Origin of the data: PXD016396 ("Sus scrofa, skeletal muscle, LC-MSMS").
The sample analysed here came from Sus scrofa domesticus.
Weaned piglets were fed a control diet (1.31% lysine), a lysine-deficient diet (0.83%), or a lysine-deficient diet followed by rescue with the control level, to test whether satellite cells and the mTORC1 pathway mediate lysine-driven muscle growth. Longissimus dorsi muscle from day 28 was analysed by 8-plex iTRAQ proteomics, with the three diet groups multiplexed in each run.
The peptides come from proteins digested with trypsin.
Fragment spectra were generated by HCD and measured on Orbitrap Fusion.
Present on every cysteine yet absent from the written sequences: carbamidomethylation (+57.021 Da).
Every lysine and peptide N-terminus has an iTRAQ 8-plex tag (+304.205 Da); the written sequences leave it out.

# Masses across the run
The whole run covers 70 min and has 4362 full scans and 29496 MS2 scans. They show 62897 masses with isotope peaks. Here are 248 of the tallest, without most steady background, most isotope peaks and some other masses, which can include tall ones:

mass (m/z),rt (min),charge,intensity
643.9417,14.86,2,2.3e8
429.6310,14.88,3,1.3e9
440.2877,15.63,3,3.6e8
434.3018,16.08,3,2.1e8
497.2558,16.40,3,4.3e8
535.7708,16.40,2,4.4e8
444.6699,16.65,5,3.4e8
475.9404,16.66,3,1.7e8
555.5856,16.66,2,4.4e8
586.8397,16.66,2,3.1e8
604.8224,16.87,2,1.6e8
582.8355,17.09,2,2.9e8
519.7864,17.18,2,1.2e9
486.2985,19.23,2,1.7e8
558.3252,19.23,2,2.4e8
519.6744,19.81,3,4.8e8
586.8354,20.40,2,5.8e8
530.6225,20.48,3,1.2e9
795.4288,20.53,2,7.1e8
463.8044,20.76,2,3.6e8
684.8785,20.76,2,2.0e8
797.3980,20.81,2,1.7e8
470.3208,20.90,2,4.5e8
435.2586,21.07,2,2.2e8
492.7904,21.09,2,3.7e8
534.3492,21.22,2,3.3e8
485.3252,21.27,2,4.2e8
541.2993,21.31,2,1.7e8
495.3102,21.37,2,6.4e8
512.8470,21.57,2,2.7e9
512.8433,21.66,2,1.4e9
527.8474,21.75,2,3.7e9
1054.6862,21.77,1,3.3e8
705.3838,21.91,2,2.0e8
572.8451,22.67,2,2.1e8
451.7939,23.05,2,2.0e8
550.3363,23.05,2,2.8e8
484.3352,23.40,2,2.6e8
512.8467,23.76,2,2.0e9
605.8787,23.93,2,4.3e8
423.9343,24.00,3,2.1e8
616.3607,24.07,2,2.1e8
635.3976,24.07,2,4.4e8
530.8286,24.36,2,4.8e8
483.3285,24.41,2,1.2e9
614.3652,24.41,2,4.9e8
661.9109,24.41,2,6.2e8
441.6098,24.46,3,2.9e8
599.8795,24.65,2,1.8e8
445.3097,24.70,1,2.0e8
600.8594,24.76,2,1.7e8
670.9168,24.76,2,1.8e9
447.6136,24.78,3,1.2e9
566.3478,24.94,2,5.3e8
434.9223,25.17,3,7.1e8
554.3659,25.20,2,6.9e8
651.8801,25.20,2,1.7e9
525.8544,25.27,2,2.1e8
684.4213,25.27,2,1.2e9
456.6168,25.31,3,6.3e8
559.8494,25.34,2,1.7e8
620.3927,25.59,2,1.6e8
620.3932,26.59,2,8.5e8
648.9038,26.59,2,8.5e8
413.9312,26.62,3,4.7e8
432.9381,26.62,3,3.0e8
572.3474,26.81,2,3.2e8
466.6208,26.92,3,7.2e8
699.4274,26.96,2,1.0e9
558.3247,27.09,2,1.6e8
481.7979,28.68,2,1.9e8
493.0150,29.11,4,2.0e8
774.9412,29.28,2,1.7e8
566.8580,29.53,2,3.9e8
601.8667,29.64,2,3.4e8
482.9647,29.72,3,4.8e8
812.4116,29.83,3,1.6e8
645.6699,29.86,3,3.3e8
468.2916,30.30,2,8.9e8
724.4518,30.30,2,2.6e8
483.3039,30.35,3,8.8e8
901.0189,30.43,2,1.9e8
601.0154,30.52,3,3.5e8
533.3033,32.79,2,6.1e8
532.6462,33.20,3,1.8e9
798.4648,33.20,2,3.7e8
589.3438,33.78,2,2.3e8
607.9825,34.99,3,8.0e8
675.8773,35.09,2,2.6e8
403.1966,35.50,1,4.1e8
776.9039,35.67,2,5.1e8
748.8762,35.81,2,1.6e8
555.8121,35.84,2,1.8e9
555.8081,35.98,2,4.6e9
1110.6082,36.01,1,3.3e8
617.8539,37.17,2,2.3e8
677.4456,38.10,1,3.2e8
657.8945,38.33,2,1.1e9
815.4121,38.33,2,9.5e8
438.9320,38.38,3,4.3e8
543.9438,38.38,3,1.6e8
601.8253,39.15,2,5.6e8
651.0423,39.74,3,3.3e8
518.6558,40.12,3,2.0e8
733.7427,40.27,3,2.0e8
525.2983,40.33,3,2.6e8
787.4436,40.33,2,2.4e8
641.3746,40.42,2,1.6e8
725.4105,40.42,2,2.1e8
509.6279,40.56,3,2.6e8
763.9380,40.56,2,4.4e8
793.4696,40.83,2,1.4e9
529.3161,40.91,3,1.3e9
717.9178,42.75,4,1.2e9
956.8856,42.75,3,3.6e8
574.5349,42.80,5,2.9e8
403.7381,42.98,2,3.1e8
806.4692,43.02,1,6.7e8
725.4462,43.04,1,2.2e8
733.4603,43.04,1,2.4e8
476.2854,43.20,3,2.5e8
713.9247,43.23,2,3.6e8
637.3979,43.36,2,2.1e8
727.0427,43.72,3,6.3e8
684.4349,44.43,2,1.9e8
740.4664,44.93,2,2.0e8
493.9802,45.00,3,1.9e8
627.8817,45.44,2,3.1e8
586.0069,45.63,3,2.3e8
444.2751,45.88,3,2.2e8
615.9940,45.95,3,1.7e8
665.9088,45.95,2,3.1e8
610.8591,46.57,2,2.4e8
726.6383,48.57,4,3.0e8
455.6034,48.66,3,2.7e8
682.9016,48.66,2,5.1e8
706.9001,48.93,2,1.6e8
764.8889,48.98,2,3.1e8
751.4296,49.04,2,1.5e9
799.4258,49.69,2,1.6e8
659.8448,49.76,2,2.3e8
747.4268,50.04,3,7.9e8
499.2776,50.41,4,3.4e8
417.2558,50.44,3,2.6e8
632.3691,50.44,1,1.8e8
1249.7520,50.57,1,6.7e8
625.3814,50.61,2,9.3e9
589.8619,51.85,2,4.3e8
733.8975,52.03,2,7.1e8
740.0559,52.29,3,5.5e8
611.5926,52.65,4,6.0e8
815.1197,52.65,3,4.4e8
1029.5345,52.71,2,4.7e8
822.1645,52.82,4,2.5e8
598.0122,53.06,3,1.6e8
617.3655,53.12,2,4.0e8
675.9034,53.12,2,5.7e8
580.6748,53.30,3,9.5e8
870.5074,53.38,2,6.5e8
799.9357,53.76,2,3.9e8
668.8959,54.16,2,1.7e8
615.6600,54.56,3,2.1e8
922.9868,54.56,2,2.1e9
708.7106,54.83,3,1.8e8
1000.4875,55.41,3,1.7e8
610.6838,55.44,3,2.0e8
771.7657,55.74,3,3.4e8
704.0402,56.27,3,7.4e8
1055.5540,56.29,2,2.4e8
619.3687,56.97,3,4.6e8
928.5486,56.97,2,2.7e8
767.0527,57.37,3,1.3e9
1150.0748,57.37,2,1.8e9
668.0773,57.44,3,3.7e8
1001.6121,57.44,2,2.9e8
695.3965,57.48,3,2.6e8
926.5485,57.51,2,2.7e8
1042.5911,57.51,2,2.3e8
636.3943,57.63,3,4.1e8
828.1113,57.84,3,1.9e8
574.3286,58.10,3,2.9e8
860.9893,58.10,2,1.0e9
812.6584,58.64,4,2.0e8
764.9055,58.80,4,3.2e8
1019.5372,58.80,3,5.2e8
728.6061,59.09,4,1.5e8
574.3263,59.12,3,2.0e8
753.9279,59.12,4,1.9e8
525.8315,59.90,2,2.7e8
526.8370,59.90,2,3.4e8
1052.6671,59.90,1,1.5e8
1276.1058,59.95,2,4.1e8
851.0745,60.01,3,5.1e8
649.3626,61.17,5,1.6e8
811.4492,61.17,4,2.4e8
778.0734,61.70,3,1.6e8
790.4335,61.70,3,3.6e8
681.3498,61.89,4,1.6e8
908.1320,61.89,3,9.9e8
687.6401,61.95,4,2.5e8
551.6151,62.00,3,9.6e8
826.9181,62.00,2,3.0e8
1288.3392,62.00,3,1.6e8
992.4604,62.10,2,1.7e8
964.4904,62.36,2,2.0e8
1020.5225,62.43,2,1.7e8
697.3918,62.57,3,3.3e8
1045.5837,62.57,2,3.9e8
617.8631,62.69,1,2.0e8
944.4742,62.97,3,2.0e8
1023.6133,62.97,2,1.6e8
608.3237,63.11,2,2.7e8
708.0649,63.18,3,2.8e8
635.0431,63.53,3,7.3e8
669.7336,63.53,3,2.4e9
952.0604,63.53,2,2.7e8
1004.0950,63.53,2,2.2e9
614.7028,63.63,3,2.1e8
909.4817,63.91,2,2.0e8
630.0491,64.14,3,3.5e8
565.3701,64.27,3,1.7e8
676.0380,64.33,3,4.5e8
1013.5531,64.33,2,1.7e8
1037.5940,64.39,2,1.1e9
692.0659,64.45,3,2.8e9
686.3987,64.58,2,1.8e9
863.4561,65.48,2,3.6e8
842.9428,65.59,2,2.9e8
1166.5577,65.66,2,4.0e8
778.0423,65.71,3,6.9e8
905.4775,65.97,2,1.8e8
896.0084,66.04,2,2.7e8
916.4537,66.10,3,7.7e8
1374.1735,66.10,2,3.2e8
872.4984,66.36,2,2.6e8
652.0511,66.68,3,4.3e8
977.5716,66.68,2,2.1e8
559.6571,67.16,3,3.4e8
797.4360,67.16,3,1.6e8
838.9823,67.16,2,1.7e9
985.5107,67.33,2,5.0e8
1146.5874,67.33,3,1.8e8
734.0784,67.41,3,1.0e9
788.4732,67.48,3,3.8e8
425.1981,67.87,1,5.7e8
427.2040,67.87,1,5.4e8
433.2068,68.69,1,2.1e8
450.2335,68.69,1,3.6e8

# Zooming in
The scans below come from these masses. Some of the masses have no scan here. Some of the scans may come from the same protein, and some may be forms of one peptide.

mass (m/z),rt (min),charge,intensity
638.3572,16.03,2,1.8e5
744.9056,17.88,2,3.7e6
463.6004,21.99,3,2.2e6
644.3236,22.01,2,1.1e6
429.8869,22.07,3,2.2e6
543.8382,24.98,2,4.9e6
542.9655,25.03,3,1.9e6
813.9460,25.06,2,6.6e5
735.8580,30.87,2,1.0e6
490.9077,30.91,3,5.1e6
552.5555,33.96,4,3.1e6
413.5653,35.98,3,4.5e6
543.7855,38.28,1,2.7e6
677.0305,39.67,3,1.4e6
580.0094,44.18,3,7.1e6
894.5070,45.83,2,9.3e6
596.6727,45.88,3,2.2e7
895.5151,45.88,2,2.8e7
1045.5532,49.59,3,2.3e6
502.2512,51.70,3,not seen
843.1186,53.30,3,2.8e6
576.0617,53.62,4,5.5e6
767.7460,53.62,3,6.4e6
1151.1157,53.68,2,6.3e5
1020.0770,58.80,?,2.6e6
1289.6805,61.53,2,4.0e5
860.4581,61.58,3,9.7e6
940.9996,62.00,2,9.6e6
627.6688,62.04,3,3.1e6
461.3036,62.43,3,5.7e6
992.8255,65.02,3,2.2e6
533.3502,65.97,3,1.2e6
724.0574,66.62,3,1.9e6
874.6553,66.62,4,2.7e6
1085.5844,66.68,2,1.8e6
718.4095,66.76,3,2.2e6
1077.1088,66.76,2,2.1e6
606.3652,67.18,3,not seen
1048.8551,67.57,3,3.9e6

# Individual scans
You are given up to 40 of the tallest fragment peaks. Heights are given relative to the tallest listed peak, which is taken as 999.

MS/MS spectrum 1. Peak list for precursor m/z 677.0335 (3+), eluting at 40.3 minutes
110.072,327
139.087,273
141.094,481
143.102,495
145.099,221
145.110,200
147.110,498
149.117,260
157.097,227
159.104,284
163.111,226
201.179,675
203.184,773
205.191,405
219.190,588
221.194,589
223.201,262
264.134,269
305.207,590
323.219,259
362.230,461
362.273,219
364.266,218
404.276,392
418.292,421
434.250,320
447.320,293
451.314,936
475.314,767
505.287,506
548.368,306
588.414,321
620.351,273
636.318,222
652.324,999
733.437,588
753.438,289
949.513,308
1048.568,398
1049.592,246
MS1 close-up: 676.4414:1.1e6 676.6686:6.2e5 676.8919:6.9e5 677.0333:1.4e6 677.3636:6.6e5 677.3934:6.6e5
Top candidate: EAM(ox)PPSIVMSSQK - moderate; or EAMPPSIVM(ox)SSQK - very weak
Protein: NADH dehydrogenase [ubiquinone] 1 alpha subcomplex subunit 7 (NDUFA7, A0A8W4F7N8)
Peak assignments (first sequence): y1 at 451.314, y4 at 753.438, b1 at 434.250, b2 at 505.287, b3 at 652.324, cleaved tag at 305.207

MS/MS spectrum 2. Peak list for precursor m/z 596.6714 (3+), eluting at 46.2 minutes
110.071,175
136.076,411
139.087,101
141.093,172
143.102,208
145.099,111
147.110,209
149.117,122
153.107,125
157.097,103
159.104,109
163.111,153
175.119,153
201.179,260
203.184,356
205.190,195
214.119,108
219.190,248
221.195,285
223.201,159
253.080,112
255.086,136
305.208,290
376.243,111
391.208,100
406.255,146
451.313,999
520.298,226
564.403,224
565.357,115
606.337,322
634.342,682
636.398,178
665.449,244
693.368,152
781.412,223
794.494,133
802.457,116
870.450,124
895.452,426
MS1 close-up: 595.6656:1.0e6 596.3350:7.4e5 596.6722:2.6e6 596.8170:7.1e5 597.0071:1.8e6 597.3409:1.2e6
Top candidate: TNNFNVETLK - very strong
Protein: Glycogen [starch] synthase (A0A8D0UKD8)
Peak assignments: y1 at 451.313, y2 at 564.403, y3 at 665.449, y4 at 794.494, b1 at 406.255, b2 at 520.298, b3 at 634.342, b4 at 781.412, b5 at 895.452, a3 at 606.337

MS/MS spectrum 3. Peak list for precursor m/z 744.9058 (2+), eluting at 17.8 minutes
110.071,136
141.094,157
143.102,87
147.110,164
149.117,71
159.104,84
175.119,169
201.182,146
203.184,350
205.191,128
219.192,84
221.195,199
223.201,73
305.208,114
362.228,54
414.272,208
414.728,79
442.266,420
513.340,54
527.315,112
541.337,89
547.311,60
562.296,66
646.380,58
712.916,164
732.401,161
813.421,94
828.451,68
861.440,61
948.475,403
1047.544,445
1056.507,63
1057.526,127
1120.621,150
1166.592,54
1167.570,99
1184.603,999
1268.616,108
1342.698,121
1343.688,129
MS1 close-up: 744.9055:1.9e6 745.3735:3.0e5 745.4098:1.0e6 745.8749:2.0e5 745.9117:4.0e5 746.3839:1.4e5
Top candidate: GGAGVGSM(ox)TK - weak
Protein: Small ribosomal subunit protein eS19 (RPS19, Q29308), if the peptide is right
Peak assignments: b1 at 362.228, b4 at 547.311, b5 at 646.380, p-CH4SO++ at 712.916

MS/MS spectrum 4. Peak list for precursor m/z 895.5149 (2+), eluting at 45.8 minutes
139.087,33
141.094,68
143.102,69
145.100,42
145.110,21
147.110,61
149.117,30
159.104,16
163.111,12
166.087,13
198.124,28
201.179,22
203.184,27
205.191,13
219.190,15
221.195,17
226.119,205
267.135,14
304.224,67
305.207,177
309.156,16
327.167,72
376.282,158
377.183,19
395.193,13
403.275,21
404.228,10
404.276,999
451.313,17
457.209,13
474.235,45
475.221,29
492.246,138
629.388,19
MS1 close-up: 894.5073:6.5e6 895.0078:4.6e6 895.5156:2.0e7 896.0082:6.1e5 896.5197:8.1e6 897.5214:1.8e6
Top candidate: TNNFNVETLK at M+2 - weak
Protein: Glycogen [starch] synthase (A0A8D0UKD8), if the peptide is right
Peak assignments: y1 at 451.313

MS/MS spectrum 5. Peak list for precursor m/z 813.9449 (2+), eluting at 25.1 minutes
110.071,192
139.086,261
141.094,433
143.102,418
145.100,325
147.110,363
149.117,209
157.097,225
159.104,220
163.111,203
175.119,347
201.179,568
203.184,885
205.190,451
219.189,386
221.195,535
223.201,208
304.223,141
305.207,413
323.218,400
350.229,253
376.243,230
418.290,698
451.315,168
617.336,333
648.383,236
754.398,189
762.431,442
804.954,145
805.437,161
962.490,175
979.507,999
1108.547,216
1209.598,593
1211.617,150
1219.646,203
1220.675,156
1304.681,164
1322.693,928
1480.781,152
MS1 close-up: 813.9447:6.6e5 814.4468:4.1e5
Top candidate: LTEPQHGLGSQR - very strong
Protein: Stromal interaction molecule 1 (STIM1, A0A0B8S001)
Peak assignments: y1 at 175.119, y6 at 617.336, y7 at 754.398, y9 at 979.507, y10 at 1108.547, y11 at 1209.598, b1 at 418.290, b3 at 648.383, y9-NH3 at 962.490, b9-NH3 at 1220.675, p-H2O++ at 804.954, p-NH3++ at 805.437, imm(H) at 110.071

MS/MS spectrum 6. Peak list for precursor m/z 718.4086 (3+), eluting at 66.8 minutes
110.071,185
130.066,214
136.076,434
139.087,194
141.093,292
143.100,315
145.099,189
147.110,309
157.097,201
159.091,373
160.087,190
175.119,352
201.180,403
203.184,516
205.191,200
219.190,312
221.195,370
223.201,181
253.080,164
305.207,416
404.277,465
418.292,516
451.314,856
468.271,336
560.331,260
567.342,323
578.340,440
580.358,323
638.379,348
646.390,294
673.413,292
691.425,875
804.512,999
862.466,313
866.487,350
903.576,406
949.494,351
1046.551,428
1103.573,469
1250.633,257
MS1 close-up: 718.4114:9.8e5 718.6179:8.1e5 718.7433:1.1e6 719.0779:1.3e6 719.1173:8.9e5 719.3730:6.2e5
Top candidate: VSSLLVFGPSSETSLLGR - very strong
Protein: Alpha-protein kinase 3 (ALPK3, A0A8D0T162)
Peak assignments: y1 at 175.119, y6 at 646.390, y8 at 862.466, y9 at 949.494, y10 at 1046.551, y11 at 1103.573, y12 at 1250.633, b1 at 404.277, b3 at 578.340, b4 at 691.425, b5 at 804.512, b6 at 903.576, b3-H2O at 560.331, b4-H2O at 673.413

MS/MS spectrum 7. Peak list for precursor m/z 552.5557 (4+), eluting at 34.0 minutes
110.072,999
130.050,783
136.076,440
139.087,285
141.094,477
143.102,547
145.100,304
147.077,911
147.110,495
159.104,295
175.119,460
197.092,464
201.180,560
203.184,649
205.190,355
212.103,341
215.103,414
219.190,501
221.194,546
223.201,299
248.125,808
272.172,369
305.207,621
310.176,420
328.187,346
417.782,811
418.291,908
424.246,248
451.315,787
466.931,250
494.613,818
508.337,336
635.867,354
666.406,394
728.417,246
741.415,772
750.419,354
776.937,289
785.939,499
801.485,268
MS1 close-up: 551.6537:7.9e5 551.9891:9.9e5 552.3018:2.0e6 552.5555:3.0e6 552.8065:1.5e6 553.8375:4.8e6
Top candidate: unknown

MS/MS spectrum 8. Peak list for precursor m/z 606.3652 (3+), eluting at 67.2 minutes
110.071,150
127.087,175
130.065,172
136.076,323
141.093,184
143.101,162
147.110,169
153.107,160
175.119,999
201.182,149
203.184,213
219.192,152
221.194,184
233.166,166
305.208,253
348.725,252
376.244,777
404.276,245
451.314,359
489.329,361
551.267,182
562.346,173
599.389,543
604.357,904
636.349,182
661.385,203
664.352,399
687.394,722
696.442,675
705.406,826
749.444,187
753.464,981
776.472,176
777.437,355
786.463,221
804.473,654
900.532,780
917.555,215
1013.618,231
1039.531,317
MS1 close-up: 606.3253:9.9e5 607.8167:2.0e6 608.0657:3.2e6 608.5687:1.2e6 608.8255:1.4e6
Top candidate: ALDTVLFGPPLLTR - very strong
Protein: Stromal interaction molecule 1 (STIM1, A0A0B8S001)
Peak assignments: y1 at 175.119, y5 at 599.389, y6 at 696.442, y6++ at 348.725, y7 at 753.464, y8 at 900.532, y9 at 1013.618, b1 at 376.244, b2 at 489.329, b3 at 604.357, b4 at 705.406, b5 at 804.473, b6 at 917.555, b4-H2O at 687.394, b5-H2O at 786.463

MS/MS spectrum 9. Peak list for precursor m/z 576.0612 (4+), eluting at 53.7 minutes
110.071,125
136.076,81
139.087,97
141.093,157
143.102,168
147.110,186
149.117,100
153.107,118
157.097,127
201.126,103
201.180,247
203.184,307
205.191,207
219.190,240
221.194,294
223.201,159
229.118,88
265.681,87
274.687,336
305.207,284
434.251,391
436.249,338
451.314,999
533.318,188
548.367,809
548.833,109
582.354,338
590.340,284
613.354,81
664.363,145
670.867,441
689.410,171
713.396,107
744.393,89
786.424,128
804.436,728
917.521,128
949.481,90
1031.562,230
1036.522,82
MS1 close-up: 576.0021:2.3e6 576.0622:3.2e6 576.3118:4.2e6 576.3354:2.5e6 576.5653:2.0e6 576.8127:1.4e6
Top candidate: MLDKEDFTMMK - very strong
Protein: Glycogen [starch] synthase (A0A8D0UKD8)
Peak assignments: y1 at 451.314, y2 at 582.354, y3 at 713.396, b1 at 436.249, b3 at 664.363, b4++ at 548.833, b5++ at 613.354, b6++ at 670.867, b7++ at 744.393

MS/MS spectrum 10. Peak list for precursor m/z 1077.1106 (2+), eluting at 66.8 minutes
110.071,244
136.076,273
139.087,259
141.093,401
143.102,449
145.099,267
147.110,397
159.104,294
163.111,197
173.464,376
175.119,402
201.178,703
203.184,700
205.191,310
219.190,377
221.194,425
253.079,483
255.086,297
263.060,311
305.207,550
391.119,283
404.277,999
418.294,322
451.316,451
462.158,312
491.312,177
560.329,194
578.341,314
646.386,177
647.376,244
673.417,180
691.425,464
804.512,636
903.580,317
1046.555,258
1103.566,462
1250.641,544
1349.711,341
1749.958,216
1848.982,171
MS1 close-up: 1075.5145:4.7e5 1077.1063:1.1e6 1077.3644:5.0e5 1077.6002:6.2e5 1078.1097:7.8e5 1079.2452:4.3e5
Same neutral mass as scan 6, in a different charge state and at about the same time. Shared peaks include that scan's b4, b5, b6, y1, y6, y10, y11 and y12.
Top candidate: VSSLLVFGPSSETSLLGR - very strong
Protein: Alpha-protein kinase 3 (ALPK3, A0A8D0T162)
Peak assignments: y1 at 175.119, y6 at 646.386, y10 at 1046.555, y11 at 1103.566, y12 at 1250.641, y13 at 1349.711, y17 at 1749.958, b1 at 404.277, b2 at 491.312, b3 at 578.341, b4 at 691.425, b5 at 804.512, b6 at 903.580, b3-H2O at 560.329, b4-H2O at 673.417

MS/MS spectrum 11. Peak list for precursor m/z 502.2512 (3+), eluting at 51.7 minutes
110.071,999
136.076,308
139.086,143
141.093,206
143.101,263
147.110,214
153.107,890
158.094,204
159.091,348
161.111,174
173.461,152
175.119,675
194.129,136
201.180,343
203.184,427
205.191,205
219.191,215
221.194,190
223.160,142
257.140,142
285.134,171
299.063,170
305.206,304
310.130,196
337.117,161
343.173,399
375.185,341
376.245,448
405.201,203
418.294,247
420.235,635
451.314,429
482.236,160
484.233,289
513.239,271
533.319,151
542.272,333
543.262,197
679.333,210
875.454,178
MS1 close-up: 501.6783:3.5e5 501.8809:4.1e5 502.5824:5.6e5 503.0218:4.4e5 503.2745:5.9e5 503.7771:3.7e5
Top candidate: unidentified

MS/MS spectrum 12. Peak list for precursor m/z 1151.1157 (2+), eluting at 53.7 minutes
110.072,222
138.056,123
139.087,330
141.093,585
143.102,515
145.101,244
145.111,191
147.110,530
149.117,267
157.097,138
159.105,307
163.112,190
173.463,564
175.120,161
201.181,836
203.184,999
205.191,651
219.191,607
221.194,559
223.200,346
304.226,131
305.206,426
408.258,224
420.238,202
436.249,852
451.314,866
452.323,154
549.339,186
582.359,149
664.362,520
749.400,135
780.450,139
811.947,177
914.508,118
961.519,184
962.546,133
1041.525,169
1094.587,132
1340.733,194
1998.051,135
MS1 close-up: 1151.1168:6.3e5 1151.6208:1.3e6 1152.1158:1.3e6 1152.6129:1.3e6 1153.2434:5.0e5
Same neutral mass as scan 9, in a different charge state and at about the same time. Shared peaks include scan 9's b1, b3, y1 and y2.
Top candidate: MLDKEDFTMMK - very strong
Protein: Glycogen [starch] synthase (A0A8D0UKD8)
Peak assignments: y1 at 451.314, y2 at 582.359, y5 at 961.519, b1 at 436.249, b2 at 549.339, b3 at 664.362, b6 at 1340.733, a1 at 408.258

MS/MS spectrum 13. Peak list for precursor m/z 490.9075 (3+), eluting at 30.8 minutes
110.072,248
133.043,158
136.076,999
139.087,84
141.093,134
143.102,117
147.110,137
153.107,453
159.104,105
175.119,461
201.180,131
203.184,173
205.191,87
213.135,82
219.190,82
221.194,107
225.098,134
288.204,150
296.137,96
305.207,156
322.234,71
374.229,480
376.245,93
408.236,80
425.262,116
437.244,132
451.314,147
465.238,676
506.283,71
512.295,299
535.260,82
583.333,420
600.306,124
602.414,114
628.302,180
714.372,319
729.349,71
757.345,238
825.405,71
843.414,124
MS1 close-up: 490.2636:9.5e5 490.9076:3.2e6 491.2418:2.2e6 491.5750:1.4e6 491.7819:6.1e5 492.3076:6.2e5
Top candidate: CYEMASHLR - very strong
Protein: Profilin (PFN1, F1RFY1)
Peak assignments: y1 at 175.119, y2 at 288.204, y3 at 425.262, y3++ at 213.135, y4 at 512.295, y5 at 583.333, y6 at 714.372, y7 at 843.414, b1 at 465.238, b2 at 628.302, b3 at 757.345, y3-NH3 at 408.236, y7-H2O at 825.405, a1 at 437.244, a3 at 729.349, internal-SH at 225.098, internal-ASH at 296.137, imm(H) at 110.072, imm(C(cam)) at 133.043, imm(Y) at 136.076

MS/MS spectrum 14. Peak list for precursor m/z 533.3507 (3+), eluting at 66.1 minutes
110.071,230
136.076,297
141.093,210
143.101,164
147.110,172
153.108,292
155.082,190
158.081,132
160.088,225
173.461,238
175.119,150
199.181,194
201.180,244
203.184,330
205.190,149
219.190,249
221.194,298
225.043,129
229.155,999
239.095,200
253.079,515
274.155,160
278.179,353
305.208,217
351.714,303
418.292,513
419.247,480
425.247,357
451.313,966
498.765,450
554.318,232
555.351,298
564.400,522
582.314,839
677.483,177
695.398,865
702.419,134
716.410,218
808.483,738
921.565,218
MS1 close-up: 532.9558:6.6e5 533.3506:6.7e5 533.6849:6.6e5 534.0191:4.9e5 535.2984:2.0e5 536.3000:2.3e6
Top candidate: NYLLLLLK - very strong
Protein: Alpha-protein kinase 3 (ALPK3, A0A8D0T162)
Peak assignments: y1 at 451.313, y2 at 564.400, y3 at 677.483, b1 at 419.247, b2 at 582.314, b3 at 695.398, b4 at 808.483, b5 at 921.565, a2 at 554.318, imm(Y) at 136.076, cleaved tag at 305.208

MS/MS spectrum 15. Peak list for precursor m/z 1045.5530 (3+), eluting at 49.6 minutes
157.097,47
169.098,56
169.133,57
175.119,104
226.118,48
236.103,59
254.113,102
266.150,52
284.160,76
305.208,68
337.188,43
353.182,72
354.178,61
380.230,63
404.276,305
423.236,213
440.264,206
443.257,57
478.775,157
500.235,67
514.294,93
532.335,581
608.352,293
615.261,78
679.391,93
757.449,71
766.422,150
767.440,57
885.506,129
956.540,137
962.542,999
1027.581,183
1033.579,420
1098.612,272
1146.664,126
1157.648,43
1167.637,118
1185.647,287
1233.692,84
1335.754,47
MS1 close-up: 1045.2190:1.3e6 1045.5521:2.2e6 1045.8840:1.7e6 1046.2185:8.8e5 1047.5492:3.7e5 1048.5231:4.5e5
Top candidate: VQPQQAAASPSSVEDTSLAPVSAPAPPAR at M+1 - very strong
Protein: EH domain-binding protein 1-like protein 1 (A0A8D1QTQ3)
Peak assignments: y1 at 175.119, y4 at 440.264, y6 at 608.352, y7 at 679.391, y8 at 766.422, y10 at 962.542, y11 at 1033.579, y12 at 1146.664, y13 at 1233.692, b1 at 404.276, b2 at 532.335, b4 at 757.449, b5 at 885.506, b6 at 956.540, b7 at 1027.581, b8 at 1098.612, b9 at 1185.647, y4-NH3 at 423.236, b9-H2O at 1167.637, a9 at 1157.648, internal-AP at 169.098, internal-QP at 226.118, internal-PAP at 266.150, internal-PVS at 284.160, internal-APAP at 337.188, internal-QPQ at 354.178, internal-PSSVE at 500.235, internal-PSSVED at 615.261

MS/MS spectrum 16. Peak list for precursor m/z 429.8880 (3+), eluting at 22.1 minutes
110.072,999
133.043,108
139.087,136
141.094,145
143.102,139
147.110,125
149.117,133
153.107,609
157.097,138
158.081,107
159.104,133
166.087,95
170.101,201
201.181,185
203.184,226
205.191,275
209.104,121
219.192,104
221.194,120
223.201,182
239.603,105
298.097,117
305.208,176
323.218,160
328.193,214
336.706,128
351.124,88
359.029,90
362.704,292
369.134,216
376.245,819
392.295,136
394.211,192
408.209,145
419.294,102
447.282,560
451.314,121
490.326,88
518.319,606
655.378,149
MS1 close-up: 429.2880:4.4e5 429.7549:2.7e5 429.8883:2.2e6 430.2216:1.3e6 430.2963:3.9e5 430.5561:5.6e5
Top candidate: AAAHCAHVF - very strong
Protein: Glycogen [starch] synthase (A0A8D0UKD8)
Peak assignments: y1 at 166.087, b1 at 376.245, b2 at 447.282, b3 at 518.319, b4 at 655.378, b4++ at 328.193, b5++ at 408.209, a2 at 419.294, a3 at 490.326, internal-HC at 298.097, internal-AHC at 369.134, imm(H) at 110.072, imm(C(cam)) at 133.043, cleaved tag at 305.208

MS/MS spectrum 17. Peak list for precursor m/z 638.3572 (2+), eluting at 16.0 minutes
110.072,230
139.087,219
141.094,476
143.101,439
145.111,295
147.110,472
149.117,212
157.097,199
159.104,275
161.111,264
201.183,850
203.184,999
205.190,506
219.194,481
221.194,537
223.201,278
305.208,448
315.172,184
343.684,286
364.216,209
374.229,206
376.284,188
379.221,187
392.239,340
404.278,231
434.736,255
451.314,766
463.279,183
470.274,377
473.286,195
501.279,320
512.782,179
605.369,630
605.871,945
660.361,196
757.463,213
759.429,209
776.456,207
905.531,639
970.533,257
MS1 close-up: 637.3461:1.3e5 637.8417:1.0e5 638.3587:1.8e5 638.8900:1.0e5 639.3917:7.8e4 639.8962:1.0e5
Top candidate: none found

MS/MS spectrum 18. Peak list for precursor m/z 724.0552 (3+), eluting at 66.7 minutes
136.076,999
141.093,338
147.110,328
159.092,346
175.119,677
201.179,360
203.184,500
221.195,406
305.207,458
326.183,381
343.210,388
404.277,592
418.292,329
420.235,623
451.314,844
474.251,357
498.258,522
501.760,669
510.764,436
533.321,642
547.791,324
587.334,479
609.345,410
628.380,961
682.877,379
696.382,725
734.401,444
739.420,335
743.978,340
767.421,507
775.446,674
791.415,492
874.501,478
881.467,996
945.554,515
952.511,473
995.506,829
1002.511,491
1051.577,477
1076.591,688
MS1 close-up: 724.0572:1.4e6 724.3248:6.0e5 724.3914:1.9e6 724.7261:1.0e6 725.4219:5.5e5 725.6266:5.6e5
Top candidate: VNGSEQTVVAFFIMPAR - very strong
Protein: Glycogen [starch] synthase (A0A8D0UKD8)
Peak assignments: y1 at 175.119, y3 at 343.210, y4 at 474.251, y5 at 587.334, y6 at 734.401, y7 at 881.467, y8 at 952.511, y9 at 1051.577, b1 at 404.277, b5 at 791.415, y3-NH3 at 326.183, b7-H2O at 1002.511

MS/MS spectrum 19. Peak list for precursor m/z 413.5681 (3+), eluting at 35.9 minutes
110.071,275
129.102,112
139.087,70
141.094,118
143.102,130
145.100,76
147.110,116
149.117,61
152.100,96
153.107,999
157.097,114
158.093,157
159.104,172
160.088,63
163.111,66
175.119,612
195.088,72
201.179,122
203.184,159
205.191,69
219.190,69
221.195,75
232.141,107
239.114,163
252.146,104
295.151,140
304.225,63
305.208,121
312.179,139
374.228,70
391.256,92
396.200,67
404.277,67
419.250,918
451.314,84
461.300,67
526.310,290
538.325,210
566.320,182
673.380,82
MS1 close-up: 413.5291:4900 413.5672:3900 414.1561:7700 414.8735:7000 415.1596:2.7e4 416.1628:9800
Top candidate: NFFLTHR - strong
Protein: Calpain-2 catalytic subunit (A0A8D1V4E1)
Peak assignments: y1 at 175.119, y2 at 312.179, y4 at 526.310, y5 at 673.380, b2 at 566.320, y1-NH3 at 158.093, y2-NH3 at 295.151, y3-NH3 at 396.200, a2 at 538.325, internal-TH at 239.114, imm(H) at 110.071

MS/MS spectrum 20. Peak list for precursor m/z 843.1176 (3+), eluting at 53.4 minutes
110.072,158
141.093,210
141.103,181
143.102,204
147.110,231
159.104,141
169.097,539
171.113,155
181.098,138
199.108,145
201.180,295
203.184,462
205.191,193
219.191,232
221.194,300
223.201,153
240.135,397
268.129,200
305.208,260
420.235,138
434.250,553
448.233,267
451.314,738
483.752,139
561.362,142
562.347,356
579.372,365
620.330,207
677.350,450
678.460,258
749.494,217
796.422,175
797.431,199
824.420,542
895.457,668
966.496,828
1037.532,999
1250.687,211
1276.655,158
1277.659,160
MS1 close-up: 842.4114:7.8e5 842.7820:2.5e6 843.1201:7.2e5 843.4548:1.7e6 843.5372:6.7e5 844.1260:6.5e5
Top candidate: EWGFAAAPAAPTSSEAVQK at M+1 - very strong
Protein: Alpha-protein kinase 3 (ALPK3, A0A8D0T162)
Peak assignments: y1 at 451.314, y2 at 579.372, y9 at 1250.687, b1 at 434.250, b2 at 620.330, b3 at 677.350, b4 at 824.420, b5 at 895.457, b6 at 966.496, b7 at 1037.532, b10 at 1276.655, y2-H2O at 561.362, y2-NH3 at 562.347, a4 at 796.422, internal-AP-CO at 141.103, internal-AP at 169.097, internal-AV at 171.113, internal-PT-H2O at 181.098, internal-PT at 199.108, internal-AAP at 240.135, cleaved tag at 305.208, a4 isotope at 797.431, b10 isotope at 1277.659

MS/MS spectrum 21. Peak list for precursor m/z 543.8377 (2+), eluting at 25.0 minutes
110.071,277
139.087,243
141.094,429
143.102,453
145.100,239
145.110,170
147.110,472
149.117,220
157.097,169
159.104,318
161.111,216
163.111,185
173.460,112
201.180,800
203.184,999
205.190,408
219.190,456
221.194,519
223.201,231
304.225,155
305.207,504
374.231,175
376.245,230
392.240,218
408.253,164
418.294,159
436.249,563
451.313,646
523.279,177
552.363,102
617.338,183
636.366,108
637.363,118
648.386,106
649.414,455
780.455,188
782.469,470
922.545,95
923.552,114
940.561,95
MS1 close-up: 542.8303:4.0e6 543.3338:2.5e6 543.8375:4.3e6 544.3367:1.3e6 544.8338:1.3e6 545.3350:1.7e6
Top candidate: unassigned

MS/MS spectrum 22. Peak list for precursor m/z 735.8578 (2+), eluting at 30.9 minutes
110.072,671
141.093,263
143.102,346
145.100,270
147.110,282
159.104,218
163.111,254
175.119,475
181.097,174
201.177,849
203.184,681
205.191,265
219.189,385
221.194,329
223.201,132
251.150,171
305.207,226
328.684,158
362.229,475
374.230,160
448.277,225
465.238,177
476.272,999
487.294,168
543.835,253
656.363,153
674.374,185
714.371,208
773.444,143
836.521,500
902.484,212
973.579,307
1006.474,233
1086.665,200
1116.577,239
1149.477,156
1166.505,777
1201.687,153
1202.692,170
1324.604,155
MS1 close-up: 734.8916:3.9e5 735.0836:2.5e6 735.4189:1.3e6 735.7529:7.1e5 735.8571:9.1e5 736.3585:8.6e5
Same neutral mass as scan 13, at another charge and at about the same time. Recurring here: that scan's b1, y1 and y6.
Top candidate: CYEMASHLR - strong
Protein: Profilin (PFN1, F1RFY1)
Peak assignments: y1 at 175.119, y6 at 714.371, y8 at 1006.474, b1 at 465.238, imm(H) at 110.072
Probable co-eluting peptide: GNPTVEVDLHTAKGR/3 at m/z 734.75, with b4 at 674.374, b5 at 773.444, y5 at 836.521, b6 at 902.484, y6 at 973.579, y7 at 1086.665, b8 at 1116.577

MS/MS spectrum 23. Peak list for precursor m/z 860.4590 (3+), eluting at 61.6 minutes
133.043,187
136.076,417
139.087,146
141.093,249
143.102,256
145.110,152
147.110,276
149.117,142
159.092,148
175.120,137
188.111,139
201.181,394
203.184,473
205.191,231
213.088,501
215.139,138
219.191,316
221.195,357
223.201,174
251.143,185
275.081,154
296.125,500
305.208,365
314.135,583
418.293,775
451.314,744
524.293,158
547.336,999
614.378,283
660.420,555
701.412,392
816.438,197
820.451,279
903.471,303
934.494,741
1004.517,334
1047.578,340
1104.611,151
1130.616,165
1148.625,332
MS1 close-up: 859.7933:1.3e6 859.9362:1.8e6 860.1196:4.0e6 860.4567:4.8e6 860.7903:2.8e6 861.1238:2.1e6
Top candidate: LEICNLTPDTLTSDSYK at M+1 - very strong
Protein: Calpain-2 catalytic subunit (A0A8D1V4E1)
Peak assignments: y1 at 451.314, y2 at 614.378, y3 at 701.412, y4 at 816.438, y5 at 903.471, y6 at 1004.517, b1 at 418.293, b2 at 547.336, b3 at 660.420, b4 at 820.451, b5 at 934.494, b6 at 1047.578, b7 at 1148.625, b7-H2O at 1130.616, internal-PD at 213.088, internal-LT at 215.139, internal-CN at 275.081, internal-TPD-H2O at 296.125, internal-TPD at 314.135, imm(C(cam)) at 133.043, imm(Y) at 136.076

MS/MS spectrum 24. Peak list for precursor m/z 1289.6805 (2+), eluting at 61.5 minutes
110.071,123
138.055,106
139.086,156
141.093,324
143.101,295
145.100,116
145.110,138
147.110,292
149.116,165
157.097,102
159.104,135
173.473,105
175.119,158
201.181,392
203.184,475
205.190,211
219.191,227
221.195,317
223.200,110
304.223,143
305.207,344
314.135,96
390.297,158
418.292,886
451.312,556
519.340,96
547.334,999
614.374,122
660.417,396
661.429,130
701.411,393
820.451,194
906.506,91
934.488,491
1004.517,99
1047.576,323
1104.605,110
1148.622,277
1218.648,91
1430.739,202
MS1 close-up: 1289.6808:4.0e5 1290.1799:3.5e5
Top candidate: LEICNLTPDTLTSDSYK - very strong
Protein: Calpain-2 catalytic subunit (A0A8D1V4E1)
Peak assignments: y1 at 451.312, y2 at 614.374, y3 at 701.411, y6 at 1004.517, y8 at 1218.648, y10 at 1430.739, b1 at 418.292, b2 at 547.334, b3 at 660.417, b4 at 820.451, b5 at 934.488, b6 at 1047.576, b7 at 1148.622, a1 at 390.297, a2 at 519.340, internal-TPD at 314.135

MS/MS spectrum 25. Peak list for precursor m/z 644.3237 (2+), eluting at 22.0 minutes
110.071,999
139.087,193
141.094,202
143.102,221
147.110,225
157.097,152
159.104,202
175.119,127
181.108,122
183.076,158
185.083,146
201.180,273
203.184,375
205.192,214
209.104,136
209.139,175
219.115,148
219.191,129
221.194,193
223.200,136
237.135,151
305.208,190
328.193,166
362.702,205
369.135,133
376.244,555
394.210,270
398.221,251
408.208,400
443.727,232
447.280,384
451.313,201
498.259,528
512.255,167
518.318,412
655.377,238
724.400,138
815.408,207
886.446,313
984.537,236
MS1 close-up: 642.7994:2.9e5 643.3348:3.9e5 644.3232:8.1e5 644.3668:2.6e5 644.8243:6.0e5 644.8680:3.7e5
Same neutral mass as scan 16, at another charge and at about the same time. Recurring here: scan 16's b1, b2, b3, b4, b4++ and b5++.
Top candidate: AAAHCAHVF - strong
Protein: Glycogen [starch] synthase (A0A8D0UKD8)
Peak assignments: b1 at 376.244, b2 at 447.280, b3 at 518.318, b4 at 655.377, b4++ at 328.193, b5 at 815.408, b5++ at 408.208, b6 at 886.446, b6++ at 443.727, b7++ at 512.255, internal-HV-CO at 209.139, internal-HV at 237.135, imm(H) at 110.071, cleaved tag at 305.208

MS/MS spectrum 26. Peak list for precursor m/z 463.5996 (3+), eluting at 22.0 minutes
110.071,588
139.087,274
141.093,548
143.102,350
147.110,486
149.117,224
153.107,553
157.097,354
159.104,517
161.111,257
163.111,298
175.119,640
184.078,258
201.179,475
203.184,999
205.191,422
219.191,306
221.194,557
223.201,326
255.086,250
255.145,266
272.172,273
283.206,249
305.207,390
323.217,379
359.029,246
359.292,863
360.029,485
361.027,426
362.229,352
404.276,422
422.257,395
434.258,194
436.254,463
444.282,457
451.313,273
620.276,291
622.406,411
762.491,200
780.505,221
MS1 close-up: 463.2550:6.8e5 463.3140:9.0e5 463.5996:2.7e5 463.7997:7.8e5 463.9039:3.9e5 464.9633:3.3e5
Top candidate: RPANQFVPR - moderate
Protein: Casein kinase II subunit beta (CSNK2B, P67872), if the peptide is right
Peak assignments: y1 at 175.119, y2 at 272.172, b5++ at 436.254, y2-NH3 at 255.145

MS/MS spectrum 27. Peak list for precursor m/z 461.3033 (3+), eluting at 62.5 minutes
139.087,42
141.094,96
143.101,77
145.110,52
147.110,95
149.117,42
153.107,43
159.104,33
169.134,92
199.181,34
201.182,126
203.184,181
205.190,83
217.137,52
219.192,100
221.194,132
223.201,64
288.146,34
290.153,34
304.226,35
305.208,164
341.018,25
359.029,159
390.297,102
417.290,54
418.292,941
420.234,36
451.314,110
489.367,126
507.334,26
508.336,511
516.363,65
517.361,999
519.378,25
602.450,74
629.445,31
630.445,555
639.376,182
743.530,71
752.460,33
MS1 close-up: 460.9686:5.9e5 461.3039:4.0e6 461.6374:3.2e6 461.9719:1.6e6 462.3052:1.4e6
Top candidate: LVLLMGK - very strong
Protein: Profilin (PFN1, F1RFY1)
Peak assignments: y1 at 451.314, y2 at 508.336, y3 at 639.376, y4 at 752.460, b1 at 418.292, b2 at 517.361, b3 at 630.445, b4 at 743.530, a1 at 390.297, a2 at 489.367, a3 at 602.450, cleaved tag at 305.208

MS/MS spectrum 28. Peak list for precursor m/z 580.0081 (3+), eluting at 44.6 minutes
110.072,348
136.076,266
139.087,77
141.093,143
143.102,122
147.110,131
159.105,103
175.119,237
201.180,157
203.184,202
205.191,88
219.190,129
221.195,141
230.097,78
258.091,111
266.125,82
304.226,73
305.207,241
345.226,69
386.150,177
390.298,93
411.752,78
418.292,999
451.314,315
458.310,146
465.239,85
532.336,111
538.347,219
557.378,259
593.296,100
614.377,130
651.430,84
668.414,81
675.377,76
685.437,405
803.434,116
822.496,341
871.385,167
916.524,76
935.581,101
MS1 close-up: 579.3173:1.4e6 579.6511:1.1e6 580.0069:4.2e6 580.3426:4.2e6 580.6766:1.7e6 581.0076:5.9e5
Top candidate: LPCQLHQVIVAR - very strong
Protein: Calpain-2 catalytic subunit (A0A8D1V4E1)
Peak assignments: y1 at 175.119, y3 at 345.226, y4 at 458.310, y5 at 557.378, y6 at 685.437, y7 at 822.496, y7++ at 411.752, y8 at 935.581, b3 at 675.377, b4 at 803.434, b5 at 916.524, y6-NH3 at 668.414, internal-PC-CO at 230.097, internal-PC at 258.091, internal-HQ at 266.125, internal-PCQ at 386.150, imm(H) at 110.072

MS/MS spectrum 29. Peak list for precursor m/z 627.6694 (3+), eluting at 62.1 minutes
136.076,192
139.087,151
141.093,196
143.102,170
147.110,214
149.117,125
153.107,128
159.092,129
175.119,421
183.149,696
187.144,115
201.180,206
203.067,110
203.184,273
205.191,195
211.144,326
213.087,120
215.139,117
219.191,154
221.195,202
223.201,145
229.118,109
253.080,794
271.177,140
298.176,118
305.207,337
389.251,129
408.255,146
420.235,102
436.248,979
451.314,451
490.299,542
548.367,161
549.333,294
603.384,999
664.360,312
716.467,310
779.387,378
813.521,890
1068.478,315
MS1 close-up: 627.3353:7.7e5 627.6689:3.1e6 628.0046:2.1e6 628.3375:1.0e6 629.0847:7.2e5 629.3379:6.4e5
Top candidate: MLDDSSDPILTTIR - very strong
Protein: Glycogen [starch] synthase (A0A8D0UKD8)
Peak assignments: y1 at 175.119, y3 at 389.251, y4 at 490.299, y5 at 603.384, y6 at 716.467, y7 at 813.521, b2 at 549.333, b3 at 664.360, b4 at 779.387, b7 at 1068.478, y2-NH3 at 271.177, a1 at 408.255, internal-PI-CO at 183.149, internal-LT-CO at 187.144, internal-DS at 203.067, internal-PI at 211.144, internal-DP at 213.087, internal-LT at 215.139, internal-LD at 229.118

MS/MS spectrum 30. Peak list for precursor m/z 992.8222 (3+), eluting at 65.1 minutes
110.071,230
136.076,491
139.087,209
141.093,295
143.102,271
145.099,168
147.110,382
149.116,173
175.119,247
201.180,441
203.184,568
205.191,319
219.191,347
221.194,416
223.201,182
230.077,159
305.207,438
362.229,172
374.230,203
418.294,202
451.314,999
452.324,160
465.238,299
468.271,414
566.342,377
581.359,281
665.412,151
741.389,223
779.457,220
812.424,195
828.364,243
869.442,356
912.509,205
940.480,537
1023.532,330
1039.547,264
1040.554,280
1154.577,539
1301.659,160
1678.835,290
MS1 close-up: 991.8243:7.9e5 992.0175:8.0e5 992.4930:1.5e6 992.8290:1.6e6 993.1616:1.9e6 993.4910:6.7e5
Top candidate: YLCAGAVDFYNN(deam)LENFNVDK at M+1 - weak; or YLCAGAVDFYN(deam)NLENFNVDK at M+1 - very weak; or YLCAGAVDFYNNLENFNVDK at M+2 - very weak
Protein: Glycogen [starch] synthase (A0A8D0UKD8)
Peak assignments (first sequence): y1 at 451.314, y2 at 566.342, y3 at 665.412, y4 at 779.457, y6 at 1040.554, b1 at 468.271, b2 at 581.359, b3 at 741.389, b4 at 812.424, b5 at 869.442, b6 at 940.480, b7 at 1039.547, b8 at 1154.577, b9 at 1301.659, y6-NH3 at 1023.532, internal-NN(deam) at 230.077, imm(Y) at 136.076

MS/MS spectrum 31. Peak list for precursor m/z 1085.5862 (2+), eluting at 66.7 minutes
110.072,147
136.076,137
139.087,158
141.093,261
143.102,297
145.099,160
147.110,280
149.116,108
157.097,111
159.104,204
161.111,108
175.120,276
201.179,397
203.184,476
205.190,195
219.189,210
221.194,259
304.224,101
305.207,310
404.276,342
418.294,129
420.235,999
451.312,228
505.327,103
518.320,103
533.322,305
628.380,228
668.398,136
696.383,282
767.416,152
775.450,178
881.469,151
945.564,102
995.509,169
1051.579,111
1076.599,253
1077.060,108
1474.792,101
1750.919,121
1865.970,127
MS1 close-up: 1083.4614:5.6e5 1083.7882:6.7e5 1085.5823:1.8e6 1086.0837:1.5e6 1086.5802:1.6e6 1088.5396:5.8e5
Same neutral mass as scan 18, in a different charge state and at about the same time. Shared peaks include scan 18's b1, y1, y7 and y9.
Top candidate: VNGSEQTVVAFFIMPAR - strong
Protein: Glycogen [starch] synthase (A0A8D0UKD8)
Peak assignments: y1 at 175.120, y7 at 881.469, y9 at 1051.579, b1 at 404.276, b2 at 518.320, p-H2O++ at 1076.599, p-NH3++ at 1077.060

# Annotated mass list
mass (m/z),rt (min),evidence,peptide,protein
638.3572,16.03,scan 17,unknown,-
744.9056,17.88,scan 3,GGAGVGSM(ox)TK (uncertain),"RPS19, if the peptide is right"
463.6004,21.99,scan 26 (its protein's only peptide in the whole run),RPANQFVPR (uncertain),"CSNK2B, if the peptide is right (rests on one peptide)"
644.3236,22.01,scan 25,AAAHCAHVF,Glycogen [starch] synthase (A0A8D0UKD8)
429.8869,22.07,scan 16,AAAHCAHVF,Glycogen [starch] synthase (A0A8D0UKD8)
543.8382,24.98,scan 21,unknown,-
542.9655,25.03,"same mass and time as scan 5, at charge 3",LTEPQHGLGSQR,STIM1
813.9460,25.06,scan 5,LTEPQHGLGSQR,STIM1
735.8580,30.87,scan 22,CYEMASHLR,PFN1
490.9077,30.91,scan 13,CYEMASHLR,PFN1
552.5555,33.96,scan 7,unknown,-
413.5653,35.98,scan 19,NFFLTHR,Calpain-2 catalytic subunit (A0A8D1V4E1)
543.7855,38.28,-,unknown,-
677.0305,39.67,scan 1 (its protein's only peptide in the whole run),EAM(ox)PPSIVMSSQK (site uncertain),NDUFA7 (rests on one peptide)
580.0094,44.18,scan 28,LPCQLHQVIVAR,Calpain-2 catalytic subunit (A0A8D1V4E1)
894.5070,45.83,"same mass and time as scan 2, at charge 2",TNNFNVETLK,Glycogen [starch] synthase (A0A8D0UKD8)
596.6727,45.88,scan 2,TNNFNVETLK,Glycogen [starch] synthase (A0A8D0UKD8)
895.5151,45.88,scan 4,TNNFNVETLK at M+2 (only a guess),"Glycogen [starch] synthase (A0A8D0UKD8), if the peptide is right"
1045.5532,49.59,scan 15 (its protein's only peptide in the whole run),VQPQQAAASPSSVEDTSLAPVSAPAPPAR at M+1,EH domain-binding protein 1-like protein 1 (A0A8D1QTQ3) (rests on one peptide)
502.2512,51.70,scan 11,unknown,-
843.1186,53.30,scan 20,EWGFAAAPAAPTSSEAVQK at M+1,ALPK3
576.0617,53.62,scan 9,MLDKEDFTMMK,Glycogen [starch] synthase (A0A8D0UKD8)
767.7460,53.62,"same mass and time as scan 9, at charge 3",MLDKEDFTMMK,Glycogen [starch] synthase (A0A8D0UKD8)
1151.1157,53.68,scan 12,MLDKEDFTMMK,Glycogen [starch] synthase (A0A8D0UKD8)
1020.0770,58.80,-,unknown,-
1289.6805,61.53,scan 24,LEICNLTPDTLTSDSYK,Calpain-2 catalytic subunit (A0A8D1V4E1)
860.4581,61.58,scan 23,LEICNLTPDTLTSDSYK at M+1,Calpain-2 catalytic subunit (A0A8D1V4E1)
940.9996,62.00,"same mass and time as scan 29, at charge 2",MLDDSSDPILTTIR,Glycogen [starch] synthase (A0A8D0UKD8)
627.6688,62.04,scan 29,MLDDSSDPILTTIR,Glycogen [starch] synthase (A0A8D0UKD8)
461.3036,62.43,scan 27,LVLLMGK,PFN1
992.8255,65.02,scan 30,YLCAGAVDFYNN(deam)LENFNVDK at M+1 (uncertain),Glycogen [starch] synthase (A0A8D0UKD8)
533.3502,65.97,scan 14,NYLLLLLK,ALPK3
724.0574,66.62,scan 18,VNGSEQTVVAFFIMPAR,Glycogen [starch] synthase (A0A8D0UKD8)
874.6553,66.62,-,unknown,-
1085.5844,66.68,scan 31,VNGSEQTVVAFFIMPAR,Glycogen [starch] synthase (A0A8D0UKD8)
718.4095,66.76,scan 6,VSSLLVFGPSSETSLLGR,ALPK3
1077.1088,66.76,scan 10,VSSLLVFGPSSETSLLGR,ALPK3
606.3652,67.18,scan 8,ALDTVLFGPPLLTR,STIM1
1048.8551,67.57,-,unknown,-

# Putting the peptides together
- Scans 2, 9, 12, 16, 18, 25, 29, 30 and 31: 6 peptides of Glycogen [starch] synthase (A0A8D0UKD8). These scans cover residues 212-231, 247-255, 362-388, 426-436 and 455-468 of its 744 residues. Scan 4 may belong here too.
- Scans 5 and 8: 2 peptides of Stromal interaction molecule 1 (STIM1, A0A0B8S001). These scans cover residues 194-207 and 503-514 of its 685 residues.
- Scans 6, 10, 14 and 20: 3 peptides of Alpha-protein kinase 3 (ALPK3, A0A8D0T162). These scans cover residues 1118-1125, 1601-1618 and 1689-1707 of its 1860 residues.
- Scans 13, 22 and 27: 2 peptides of Profilin (PFN1, F1RFY1). These scans cover residues 193-199 and 211-219 of its 223 residues.
- Scans 19, 23, 24 and 28: 3 peptides of Calpain-2 catalytic subunit (A0A8D1V4E1). These scans cover residues 527-543, 640-646 and 827-838 of its 889 residues.